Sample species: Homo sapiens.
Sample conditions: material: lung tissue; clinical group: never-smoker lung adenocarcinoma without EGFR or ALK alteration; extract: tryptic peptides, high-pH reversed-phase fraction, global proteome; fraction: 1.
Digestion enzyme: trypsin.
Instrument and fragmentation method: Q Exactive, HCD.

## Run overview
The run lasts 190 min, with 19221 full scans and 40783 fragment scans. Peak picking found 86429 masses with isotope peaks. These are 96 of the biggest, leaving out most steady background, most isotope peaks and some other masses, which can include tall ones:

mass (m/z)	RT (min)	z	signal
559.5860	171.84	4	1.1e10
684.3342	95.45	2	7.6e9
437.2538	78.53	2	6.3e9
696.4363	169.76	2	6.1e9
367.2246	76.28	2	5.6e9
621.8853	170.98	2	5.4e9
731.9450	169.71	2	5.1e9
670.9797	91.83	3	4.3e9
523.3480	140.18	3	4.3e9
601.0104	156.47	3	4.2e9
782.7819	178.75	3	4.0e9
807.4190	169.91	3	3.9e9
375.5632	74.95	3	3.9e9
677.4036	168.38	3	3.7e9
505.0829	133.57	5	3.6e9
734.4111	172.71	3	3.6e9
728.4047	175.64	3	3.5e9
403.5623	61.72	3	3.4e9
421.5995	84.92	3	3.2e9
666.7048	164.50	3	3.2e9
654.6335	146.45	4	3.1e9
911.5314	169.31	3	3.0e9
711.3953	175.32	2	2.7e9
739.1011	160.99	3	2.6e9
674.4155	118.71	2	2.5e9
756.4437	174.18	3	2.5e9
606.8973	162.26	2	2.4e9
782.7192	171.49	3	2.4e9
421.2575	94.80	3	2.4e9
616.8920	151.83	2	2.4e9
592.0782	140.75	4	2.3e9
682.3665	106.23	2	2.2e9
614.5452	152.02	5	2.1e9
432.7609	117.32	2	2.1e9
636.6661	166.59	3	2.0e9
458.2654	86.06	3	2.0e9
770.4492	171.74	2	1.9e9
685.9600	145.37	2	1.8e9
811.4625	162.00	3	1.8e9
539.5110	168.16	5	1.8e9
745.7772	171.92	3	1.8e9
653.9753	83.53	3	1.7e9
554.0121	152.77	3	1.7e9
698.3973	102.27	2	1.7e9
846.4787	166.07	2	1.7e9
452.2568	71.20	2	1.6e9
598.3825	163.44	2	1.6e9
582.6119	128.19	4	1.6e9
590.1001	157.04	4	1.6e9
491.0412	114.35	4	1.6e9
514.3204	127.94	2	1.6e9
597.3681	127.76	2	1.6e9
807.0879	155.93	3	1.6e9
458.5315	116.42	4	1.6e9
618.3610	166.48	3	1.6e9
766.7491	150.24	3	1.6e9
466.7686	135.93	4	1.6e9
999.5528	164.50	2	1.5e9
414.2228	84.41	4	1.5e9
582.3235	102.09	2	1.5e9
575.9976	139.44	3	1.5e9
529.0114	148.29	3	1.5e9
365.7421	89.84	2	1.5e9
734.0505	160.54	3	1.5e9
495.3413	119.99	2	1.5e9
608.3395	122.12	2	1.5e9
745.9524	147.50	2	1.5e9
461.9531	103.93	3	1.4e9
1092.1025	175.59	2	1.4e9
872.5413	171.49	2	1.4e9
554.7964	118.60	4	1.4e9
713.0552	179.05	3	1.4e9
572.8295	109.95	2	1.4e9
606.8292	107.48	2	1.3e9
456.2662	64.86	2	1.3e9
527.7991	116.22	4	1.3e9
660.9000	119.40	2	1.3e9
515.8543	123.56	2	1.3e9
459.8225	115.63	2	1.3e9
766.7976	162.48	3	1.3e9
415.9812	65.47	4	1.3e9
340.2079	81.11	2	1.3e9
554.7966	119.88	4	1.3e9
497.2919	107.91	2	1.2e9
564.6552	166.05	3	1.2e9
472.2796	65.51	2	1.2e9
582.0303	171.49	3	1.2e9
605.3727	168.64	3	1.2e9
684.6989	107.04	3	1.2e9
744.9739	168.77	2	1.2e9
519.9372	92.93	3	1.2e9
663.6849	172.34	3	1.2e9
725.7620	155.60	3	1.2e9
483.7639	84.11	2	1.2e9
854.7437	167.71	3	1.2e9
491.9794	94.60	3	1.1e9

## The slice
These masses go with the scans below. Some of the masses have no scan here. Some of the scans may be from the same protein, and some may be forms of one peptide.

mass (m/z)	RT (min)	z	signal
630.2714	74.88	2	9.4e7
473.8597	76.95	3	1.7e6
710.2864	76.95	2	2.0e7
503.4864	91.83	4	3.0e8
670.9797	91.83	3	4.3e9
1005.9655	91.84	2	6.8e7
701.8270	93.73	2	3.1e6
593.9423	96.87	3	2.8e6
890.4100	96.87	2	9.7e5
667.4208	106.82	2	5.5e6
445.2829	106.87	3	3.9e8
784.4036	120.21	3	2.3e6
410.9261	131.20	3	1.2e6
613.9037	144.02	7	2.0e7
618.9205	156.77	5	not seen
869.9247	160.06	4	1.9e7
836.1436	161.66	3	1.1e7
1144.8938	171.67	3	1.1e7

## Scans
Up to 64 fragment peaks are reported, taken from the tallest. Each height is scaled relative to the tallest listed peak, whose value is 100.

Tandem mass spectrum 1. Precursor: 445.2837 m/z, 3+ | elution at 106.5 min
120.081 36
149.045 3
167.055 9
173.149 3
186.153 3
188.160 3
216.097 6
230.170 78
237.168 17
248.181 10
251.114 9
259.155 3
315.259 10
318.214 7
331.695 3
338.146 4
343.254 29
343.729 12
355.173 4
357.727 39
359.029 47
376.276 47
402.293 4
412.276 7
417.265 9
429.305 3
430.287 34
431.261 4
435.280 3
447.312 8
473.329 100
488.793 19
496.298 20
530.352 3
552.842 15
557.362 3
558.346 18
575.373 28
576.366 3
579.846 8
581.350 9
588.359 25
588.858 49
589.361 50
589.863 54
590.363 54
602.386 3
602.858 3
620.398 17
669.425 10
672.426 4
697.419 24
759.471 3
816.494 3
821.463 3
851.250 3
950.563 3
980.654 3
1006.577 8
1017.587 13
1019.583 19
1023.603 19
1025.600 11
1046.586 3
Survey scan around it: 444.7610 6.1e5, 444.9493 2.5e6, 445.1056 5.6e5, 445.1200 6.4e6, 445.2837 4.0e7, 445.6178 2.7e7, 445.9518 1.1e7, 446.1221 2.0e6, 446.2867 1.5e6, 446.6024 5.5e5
Rank 1: (tmt)-LSQRFPK(tmt) 99%
From: Albumin (ALB, P02768)
Matched peaks:
ion	m/z
y1	376.276
y2	473.329
y2++	237.168
y3	620.398
y6++	496.298
b1	343.254
b2	430.287
b3	558.346
b4++	357.727
b5++	431.261
y3-H2O	602.386
y4-NH3	759.471
b2-H2O	412.276
b4-NH3	697.419
a1	315.259
a2	402.293
a3	530.352
imm(F)	120.081
whole tag	230.170

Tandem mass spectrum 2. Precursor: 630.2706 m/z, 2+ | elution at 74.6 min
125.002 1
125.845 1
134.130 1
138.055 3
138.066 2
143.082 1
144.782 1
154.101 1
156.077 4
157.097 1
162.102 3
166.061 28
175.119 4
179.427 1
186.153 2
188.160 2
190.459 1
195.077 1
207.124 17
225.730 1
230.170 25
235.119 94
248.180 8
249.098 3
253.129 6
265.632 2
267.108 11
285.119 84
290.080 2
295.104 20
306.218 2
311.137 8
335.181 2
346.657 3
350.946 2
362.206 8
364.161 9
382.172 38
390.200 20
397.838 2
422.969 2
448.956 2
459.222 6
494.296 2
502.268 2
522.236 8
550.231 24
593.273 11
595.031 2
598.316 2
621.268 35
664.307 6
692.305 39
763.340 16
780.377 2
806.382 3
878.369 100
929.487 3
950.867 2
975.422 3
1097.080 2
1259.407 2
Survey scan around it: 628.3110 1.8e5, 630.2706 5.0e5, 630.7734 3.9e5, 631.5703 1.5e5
Rank 1: (tmt)-C(cam)C(cam)AAADPHE 99%
From: Albumin (ALB, P02768)
Matched peaks:
ion	m/z
y2	285.119
y3	382.172
b1	390.200
b2	550.231
b3	621.268
b4	692.305
b5	763.340
b6	878.369
b7	975.422
y2-H2O	267.108
y3-H2O	364.161
y6-H2O++	311.137
a1	362.206
a2	522.236
a3	593.273
a4	664.307
internal AA	143.082
internal PH-CO	207.124
internal PH	235.119
whole tag	230.170

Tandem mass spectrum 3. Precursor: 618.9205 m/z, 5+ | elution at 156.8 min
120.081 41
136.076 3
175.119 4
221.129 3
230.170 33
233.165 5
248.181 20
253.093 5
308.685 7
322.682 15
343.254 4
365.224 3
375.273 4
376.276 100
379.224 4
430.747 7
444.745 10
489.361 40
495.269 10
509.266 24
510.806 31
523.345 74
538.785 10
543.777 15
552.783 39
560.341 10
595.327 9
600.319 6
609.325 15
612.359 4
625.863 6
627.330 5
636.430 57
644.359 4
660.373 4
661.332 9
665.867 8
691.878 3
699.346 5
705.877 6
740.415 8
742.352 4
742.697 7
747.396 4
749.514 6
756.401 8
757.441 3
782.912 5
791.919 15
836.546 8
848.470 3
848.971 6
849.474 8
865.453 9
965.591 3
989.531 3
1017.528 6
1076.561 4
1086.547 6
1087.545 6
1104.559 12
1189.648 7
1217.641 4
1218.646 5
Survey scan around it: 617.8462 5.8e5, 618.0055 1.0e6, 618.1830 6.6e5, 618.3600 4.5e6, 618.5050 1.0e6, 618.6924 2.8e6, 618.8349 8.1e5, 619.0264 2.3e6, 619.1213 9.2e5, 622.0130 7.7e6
Rank 1: (tmt)-LVRPEVD(-h2o)VMC(cam)TAFHDNEETFLK(tmt) 70%; (tmt)-LVRPE(-h2o)VDVMC(cam)TAFHDNEETFLK(tmt) 20%
Too few site-determining ions to place the modification firmly.
From: Albumin (ALB, P02768)
Matched peaks (best match):
ion	m/z
y1	376.276
y2	489.361
y3	636.430
b1	343.254
b7++	510.806
b8++	560.341
b9++	625.863
b10++	705.877
b11++	756.401
b12++	791.919
b13++	865.453
b15+++	661.332
b16+++	699.346
b11-H2O++	747.396
b12-H2O++	782.912
internal HD	253.093
imm(F)	120.081
whole tag	230.170

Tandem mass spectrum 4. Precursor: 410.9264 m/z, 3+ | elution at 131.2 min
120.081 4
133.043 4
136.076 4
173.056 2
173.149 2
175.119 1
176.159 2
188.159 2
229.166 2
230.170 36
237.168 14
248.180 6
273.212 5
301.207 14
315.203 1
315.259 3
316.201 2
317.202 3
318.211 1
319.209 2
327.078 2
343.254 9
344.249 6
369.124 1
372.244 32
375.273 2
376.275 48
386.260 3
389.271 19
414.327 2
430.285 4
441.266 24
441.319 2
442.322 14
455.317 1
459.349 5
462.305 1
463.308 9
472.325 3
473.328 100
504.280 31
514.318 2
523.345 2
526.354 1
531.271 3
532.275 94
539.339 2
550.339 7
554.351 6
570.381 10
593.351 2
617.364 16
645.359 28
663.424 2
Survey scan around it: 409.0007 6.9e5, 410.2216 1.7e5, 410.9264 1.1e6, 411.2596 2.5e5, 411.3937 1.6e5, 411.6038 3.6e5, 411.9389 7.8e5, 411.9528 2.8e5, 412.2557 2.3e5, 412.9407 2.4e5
Rank 1: (tmt)-AAC(cam)LLPK(tmt) 99%
From: Albumin (ALB, P02768)
Matched peaks:
ion	m/z
y1	376.275
y2	473.328
y2++	237.168
b1	301.207
b2	372.244
b3	532.275
b4	645.359
y2-H2O	455.317
a1	273.212
a2	344.249
a3	504.280
a4	617.364
imm(C(cam))	133.043
whole tag	230.170

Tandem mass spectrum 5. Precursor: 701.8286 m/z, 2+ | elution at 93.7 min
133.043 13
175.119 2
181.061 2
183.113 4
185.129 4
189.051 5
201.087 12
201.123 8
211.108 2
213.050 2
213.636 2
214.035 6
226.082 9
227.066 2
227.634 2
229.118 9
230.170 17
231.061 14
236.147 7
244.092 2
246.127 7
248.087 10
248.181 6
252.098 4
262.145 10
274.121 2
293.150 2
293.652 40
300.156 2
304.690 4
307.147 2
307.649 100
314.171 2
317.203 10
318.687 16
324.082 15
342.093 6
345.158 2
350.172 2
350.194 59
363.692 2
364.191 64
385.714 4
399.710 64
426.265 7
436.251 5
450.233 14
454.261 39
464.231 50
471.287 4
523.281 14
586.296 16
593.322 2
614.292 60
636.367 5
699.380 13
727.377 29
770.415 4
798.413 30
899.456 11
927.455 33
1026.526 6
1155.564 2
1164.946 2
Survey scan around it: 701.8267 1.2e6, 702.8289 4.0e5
Rank 1: (tmt)-SHC(cam)IAEVEND 99%
From: Albumin (ALB, P02768)
Matched peaks:
ion	m/z
y2	248.087
b1	317.203
b2	454.261
b3	614.292
b4	727.377
b5	798.413
b5++	399.710
b6	927.455
b6++	464.231
b7	1026.526
b8	1155.564
y2-NH3	231.061
b2-H2O	436.251
a2	426.265
a3	586.296
a4	699.380
a5	770.415
a6	899.456
internal IA	185.129
internal AE	201.087
internal EV-CO	201.123
internal EV-H2O	211.108
internal EN-H2O	226.082
internal EV	229.118
internal EN	244.092
internal C(cam)I-CO	246.127
internal C(cam)I	274.121
internal AEV	300.156
internal IAE	314.171
internal C(cam)IA	345.158
imm(C(cam))	133.043
whole tag	230.170

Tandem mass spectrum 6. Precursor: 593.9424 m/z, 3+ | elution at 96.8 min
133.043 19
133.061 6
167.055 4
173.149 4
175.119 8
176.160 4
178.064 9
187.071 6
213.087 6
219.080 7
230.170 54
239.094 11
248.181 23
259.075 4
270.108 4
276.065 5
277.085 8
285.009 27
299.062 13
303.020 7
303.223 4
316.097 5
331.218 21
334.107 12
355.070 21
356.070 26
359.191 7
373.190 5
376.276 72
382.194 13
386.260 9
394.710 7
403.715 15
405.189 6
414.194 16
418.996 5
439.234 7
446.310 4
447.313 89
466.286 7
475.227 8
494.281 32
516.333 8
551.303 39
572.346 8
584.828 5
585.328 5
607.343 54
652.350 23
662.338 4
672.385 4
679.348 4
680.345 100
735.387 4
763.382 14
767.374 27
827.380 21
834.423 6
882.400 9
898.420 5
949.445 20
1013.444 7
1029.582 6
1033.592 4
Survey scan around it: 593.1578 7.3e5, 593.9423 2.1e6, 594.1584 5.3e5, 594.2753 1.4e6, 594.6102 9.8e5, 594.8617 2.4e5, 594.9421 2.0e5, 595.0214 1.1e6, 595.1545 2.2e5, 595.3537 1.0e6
Rank 1: (tmt)-TYGEM(ox)ADC(cam)C(cam)AK(tmt) 99%
From: Albumin (ALB, P02768)
Matched peaks:
ion	m/z
y1	376.276
y2	447.313
y3	607.343
y4	767.374
y5	882.400
b1	331.218
b2	494.281
b3	551.303
b4	680.345
b5	827.380
b6	898.420
b7	1013.444
b4-H2O	662.338
b5-CH4SO	763.382
b6-CH4SO	834.423
b7-CH4SO	949.445
a1	303.223
a2	466.286
a4	652.350
internal GE	187.071
internal M(ox)A	219.080
internal EM(ox)-H2O	259.075
internal DC(cam)	276.065
internal EM(ox)	277.085
internal GEM(ox)-H2O	316.097
internal GEM(ox)	334.107
imm(C(cam))	133.043
whole tag	230.170

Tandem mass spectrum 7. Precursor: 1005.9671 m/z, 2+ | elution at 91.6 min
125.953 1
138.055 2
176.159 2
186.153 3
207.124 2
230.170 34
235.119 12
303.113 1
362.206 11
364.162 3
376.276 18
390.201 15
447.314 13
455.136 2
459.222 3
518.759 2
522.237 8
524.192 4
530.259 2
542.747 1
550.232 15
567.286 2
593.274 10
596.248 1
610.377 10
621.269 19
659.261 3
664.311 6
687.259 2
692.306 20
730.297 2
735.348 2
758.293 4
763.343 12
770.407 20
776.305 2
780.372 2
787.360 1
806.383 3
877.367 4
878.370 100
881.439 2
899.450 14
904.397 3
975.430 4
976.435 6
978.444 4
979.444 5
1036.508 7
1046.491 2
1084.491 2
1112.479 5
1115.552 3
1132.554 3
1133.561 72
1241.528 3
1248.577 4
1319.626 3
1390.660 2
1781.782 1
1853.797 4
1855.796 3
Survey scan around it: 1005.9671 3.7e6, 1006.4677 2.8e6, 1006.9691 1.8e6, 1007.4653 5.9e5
Compared with scan 2, the neutral mass is about 751.39 Da heavier. The peaks in common include scan 2's b1, b2, b3, b4, b5, b6 and b7. Moved by the same mass: that scan's y2 to 1036.508 (y6 here), y3 to 1133.561 (y7 here).
Rank 1: (tmt)-C(cam)C(cam)AAADPHEC(cam)YAK(tmt) 99%
From: Albumin (ALB, P02768)
Matched peaks:
ion	m/z
y1	376.276
y2	447.314
y3	610.377
y4	770.407
y5	899.450
y6	1036.508
y6++	518.759
y7	1133.561
y7++	567.286
y9	1319.626
y10	1390.660
b1	390.201
b2	550.232
b3	621.269
b4	692.306
b5	763.343
b6	878.370
b7	975.430
b8	1112.479
b9	1241.528
y5-H2O	881.439
y7-H2O	1115.552
a1	362.206
a2	522.237
a3	593.274
a4	664.311
a5	735.348
a8	1084.491
internal PH-CO	207.124
internal PH	235.119
internal C(cam)AA	303.113
internal PHE	364.162
internal PHEC(cam)	524.192
internal PHEC(cam)Y	687.259
internal PHEC(cam)YA	758.293
whole tag	230.170

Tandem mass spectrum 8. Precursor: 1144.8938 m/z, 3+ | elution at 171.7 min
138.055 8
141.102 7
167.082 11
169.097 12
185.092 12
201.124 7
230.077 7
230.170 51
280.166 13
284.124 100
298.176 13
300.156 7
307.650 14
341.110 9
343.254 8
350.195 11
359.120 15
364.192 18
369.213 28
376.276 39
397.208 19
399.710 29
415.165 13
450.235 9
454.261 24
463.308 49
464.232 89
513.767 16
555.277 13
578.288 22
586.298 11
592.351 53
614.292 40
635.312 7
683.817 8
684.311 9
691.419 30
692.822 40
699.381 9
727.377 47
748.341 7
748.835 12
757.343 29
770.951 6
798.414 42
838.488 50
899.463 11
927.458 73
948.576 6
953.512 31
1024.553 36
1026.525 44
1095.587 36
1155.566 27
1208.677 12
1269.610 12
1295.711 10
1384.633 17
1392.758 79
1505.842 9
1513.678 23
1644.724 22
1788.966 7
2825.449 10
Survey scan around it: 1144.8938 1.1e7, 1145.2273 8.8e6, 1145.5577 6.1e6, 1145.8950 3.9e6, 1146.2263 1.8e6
Compared with scan 5, the neutral mass is about 2030.02 Da heavier. The peaks in common include that scan's b3, b4, b5, b5++, b6, b6++, b7 and b8.
Rank 1: (tmt)-SHC(cam)IAEVENDEMPADLPSLAADFVESK(tmt) 99%
From: Albumin (ALB, P02768)
Matched peaks:
ion	m/z
y1	376.276
y2	463.308
y3	592.351
y4	691.419
y5	838.488
y6	953.512
y7	1024.553
y8	1095.587
y9	1208.677
y10	1295.711
y11	1392.758
y12	1505.842
y15	1788.966
b2	454.261
b3	614.292
b3++	307.650
b4	727.377
b4++	364.192
b5	798.414
b5++	399.710
b6	927.458
b6++	464.232
b7	1026.525
b7++	513.767
b8	1155.566
b8++	578.288
b9	1269.610
b9++	635.312
b10	1384.633
b10++	692.822
b11	1513.678
b11++	757.343
b12	1644.724
b10-H2O++	683.817
b10-NH3++	684.311
b11-H2O++	748.341
b11-NH3++	748.835
a3	586.298
a4	699.381
a6	899.463
internal PA-CO	141.102
internal PS-H2O	167.082
internal PA	169.097
internal PS	185.092
internal SL	201.124
internal ND	230.077
internal LPS-H2O	280.166
internal PAD	284.124
internal LPS	298.176
internal AEV	300.156
internal END-H2O	341.110
internal END	359.120
internal PSLA	369.213
internal PADL	397.208
internal MPAD	415.165
internal PSLAAD	555.277
whole tag	230.170

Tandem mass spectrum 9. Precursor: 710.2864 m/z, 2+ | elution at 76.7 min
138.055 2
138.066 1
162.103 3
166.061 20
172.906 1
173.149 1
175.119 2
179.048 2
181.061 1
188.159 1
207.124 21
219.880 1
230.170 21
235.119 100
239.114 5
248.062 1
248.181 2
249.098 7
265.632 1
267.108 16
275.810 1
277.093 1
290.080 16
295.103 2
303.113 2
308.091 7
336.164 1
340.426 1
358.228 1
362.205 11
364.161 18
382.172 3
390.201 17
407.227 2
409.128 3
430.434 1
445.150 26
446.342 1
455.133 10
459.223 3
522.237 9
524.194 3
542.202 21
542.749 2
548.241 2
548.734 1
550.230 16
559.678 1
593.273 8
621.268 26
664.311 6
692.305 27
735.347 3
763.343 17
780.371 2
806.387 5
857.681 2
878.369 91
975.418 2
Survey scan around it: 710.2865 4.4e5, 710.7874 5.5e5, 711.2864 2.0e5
Against scan 2, the neutral mass is about 160.03 Da heavier. The peaks in common include that scan's b1, b2, b3, b4, b5, b6 and b7. Shifted by that mass: scan 2's y2 to 445.150 (y3 here), y3 to 542.202 (y4 here).
Rank 1: (tmt)-C(cam)C(cam)AAADPHEC(cam) 99%
From: Albumin (ALB, P02768)
Matched peaks:
ion	m/z
y1	179.048
y2	308.091
y3	445.150
y4	542.202
b1	390.201
b2	550.230
b3	621.268
b4	692.305
b5	763.343
b6	878.369
b7	975.418
y2-H2O	290.080
y4-H2O	524.194
a1	362.205
a2	522.237
a3	593.273
a4	664.311
a5	735.347
internal PH-CO	207.124
internal PH	235.119
internal HE-CO	239.114
internal HE-H2O	249.098
internal HE	267.108
internal C(cam)AA	303.113
internal PHE	364.161
whole tag	230.170

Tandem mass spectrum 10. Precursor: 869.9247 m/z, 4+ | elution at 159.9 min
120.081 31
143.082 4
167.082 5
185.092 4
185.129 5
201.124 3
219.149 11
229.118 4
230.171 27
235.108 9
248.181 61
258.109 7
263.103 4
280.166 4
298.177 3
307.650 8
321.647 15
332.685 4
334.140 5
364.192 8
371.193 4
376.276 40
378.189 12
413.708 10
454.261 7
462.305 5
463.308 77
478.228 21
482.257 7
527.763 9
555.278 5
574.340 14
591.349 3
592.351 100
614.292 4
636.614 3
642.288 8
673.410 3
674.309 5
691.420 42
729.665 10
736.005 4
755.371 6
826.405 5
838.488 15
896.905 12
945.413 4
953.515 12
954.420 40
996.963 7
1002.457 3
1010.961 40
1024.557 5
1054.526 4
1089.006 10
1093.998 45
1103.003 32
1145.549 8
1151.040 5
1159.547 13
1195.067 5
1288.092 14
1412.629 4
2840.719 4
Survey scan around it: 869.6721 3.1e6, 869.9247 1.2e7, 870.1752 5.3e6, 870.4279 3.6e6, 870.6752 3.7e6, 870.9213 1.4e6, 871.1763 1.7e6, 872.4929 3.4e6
Relative to scan 8, the neutral mass is about 44.01 Da heavier. The peaks in common include that scan's y1, y2, y3, y4, y5, y6 and y7.
Rank 1: (tmt)-S(fo)HC(cam)IAEVENDEM(ox)PADLPSLAADFVESK(tmt) 65%; (tmt)-S(fo)HC(cam)IAEVENDEMPADLP(ox)SLAADFVESK(tmt) 10%; (tmt)-S(fo)HC(cam)IAEVENDEMP(ox)ADLPSLAADFVESK(tmt) 10%
Too few site-determining ions to place the modification firmly.
From: Albumin (ALB, P02768)
Matched peaks (best match):
ion	m/z
y1	376.276
y2	463.308
y3	592.351
y4	691.420
y5	838.488
y6	953.515
y7	1024.557
b2	482.257
b3	642.288
b3++	321.647
b4	755.371
b4++	378.189
b5	826.405
b5++	413.708
b6++	478.228
b7	1054.526
b7++	527.763
b10	1412.629
y3-H2O	574.340
y4-H2O	673.410
a2	454.261
a3	614.292
internal AA	143.082
internal PS-H2O	167.082
internal PS	185.092
internal IA	185.129
internal SL	201.124
internal EV	229.118
internal DF-CO	235.108
internal AAD	258.109
internal DF	263.103
internal LPS-H2O	280.166
internal LPS	298.177
internal ADF	334.140
internal LAAD	371.193
internal PSLAAD	555.278
imm(F)	120.081
whole tag	230.171

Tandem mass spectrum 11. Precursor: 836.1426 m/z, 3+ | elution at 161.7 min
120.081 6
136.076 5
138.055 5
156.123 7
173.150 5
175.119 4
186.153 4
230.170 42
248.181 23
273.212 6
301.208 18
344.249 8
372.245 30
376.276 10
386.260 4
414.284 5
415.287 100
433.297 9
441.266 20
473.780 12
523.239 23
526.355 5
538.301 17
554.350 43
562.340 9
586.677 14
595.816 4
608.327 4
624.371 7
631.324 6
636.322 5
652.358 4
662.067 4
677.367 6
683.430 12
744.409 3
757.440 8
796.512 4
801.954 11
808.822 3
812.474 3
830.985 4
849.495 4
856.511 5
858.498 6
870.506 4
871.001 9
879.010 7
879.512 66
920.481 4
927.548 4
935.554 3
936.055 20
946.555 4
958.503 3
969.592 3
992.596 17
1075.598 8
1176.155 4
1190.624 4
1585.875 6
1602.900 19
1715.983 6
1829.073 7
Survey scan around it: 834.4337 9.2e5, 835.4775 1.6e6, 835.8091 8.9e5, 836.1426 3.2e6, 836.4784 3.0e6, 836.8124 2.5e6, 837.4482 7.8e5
Against scan 4, this peptide measures about 1275.65 Da heavier. Recurring here: that scan's b1, b2 and y1.
Rank 1: (tmt)-AAC(triox)LLPK(tmt)LDELRDEGK(tmt) 90%
From: Albumin (ALB, P02768)
Matched peaks:
ion	m/z
y1	376.276
y2	433.297
y3	562.340
y4	677.367
y6	946.555
y6++	473.780
y7	1075.598
y7++	538.301
y8	1190.624
y8++	595.816
y9++	652.358
y10++	830.985
y11++	879.512
y12++	936.055
y13++	992.596
y13+++	662.067
b1	301.208
b2	372.245
b3	523.239
b4	636.322
y2-H2O	415.287
y11-H2O++	870.506
y11-NH3++	871.001
y12-NH3++	927.548
a1	273.212
a2	344.249
a4	608.327
internal PK(tmt)LD	683.430
internal PK(tmt)LDE	812.474
whole tag	230.170

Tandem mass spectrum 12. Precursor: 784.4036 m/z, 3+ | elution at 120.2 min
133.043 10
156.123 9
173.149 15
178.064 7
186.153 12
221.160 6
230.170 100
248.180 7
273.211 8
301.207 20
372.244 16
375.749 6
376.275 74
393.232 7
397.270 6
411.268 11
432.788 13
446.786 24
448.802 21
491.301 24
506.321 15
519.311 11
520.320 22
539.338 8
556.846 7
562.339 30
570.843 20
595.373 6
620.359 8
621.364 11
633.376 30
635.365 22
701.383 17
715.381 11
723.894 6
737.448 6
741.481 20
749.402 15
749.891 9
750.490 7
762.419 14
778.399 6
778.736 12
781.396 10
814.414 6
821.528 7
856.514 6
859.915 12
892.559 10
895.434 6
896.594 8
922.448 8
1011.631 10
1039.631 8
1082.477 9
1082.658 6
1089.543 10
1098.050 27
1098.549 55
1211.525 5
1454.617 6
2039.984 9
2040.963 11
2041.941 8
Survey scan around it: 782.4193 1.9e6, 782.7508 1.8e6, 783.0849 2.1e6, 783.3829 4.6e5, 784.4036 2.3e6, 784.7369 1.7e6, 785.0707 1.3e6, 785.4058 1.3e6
Rank 1: (tmt)-YK(tmt)AAFTEC(cam)C(cam)Q(deam)AADK(tmt) 99%
From: Albumin (ALB, P02768)
Matched peaks:
ion	m/z
y1	376.275
y2	491.301
y3	562.339
y4	633.376
y5	762.419
y6	922.448
y7	1082.477
y8	1211.525
b1	393.232
b2	750.490
b2++	375.749
b3	821.528
b3++	411.268
b4	892.559
b4++	446.786
b5	1039.631
b5++	520.320
b6++	570.843
b7++	635.365
b8++	715.381
b10++	859.915
b11++	895.434
a5	1011.631
prec-H2O+++	778.399
imm(C(cam))	133.043
whole tag	230.170
prec-H2O+++ 13C	778.736

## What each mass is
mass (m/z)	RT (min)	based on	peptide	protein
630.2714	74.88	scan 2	(tmt)-C(cam)C(cam)AAADPHE	ALB
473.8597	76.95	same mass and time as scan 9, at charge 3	(tmt)-C(cam)C(cam)AAADPHEC(cam)	ALB
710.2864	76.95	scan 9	(tmt)-C(cam)C(cam)AAADPHEC(cam)	ALB
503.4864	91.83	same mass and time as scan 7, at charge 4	(tmt)-C(cam)C(cam)AAADPHEC(cam)YAK(tmt)	ALB
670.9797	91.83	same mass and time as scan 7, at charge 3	(tmt)-C(cam)C(cam)AAADPHEC(cam)YAK(tmt)	ALB
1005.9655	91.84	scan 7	(tmt)-C(cam)C(cam)AAADPHEC(cam)YAK(tmt)	ALB
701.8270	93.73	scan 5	(tmt)-SHC(cam)IAEVEND	ALB
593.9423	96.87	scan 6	(tmt)-TYGEM(ox)ADC(cam)C(cam)AK(tmt)	ALB
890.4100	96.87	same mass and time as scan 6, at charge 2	(tmt)-TYGEM(ox)ADC(cam)C(cam)AK(tmt)	ALB
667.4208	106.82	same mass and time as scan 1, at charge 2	(tmt)-LSQRFPK(tmt)	ALB
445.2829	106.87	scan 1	(tmt)-LSQRFPK(tmt)	ALB
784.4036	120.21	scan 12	(tmt)-YK(tmt)AAFTEC(cam)C(cam)Q(deam)AADK(tmt)	ALB
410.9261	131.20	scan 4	(tmt)-AAC(cam)LLPK(tmt)	ALB
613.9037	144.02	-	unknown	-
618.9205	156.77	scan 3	(tmt)-LVRPEVD(-h2o)VMC(cam)TAFHDNEETFLK(tmt) (site uncertain)	ALB
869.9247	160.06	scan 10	(tmt)-S(fo)HC(cam)IAEVENDEM(ox)PADLPSLAADFVESK(tmt) (site uncertain)	ALB
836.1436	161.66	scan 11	(tmt)-AAC(triox)LLPK(tmt)LDELRDEGK(tmt)	ALB
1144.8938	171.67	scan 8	(tmt)-SHC(cam)IAEVENDEMPADLPSLAADFVESK(tmt)	ALB

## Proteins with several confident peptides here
- Scans 1, 2, 3, 4, 5, 6, 7, 8, 9, 10, 11 and 12: 11 peptides of Albumin (ALB, P02768). These scans cover residues 107-117, 139-160, 185-214, 243-249, 311-337 and 384-396 of its 609 residues.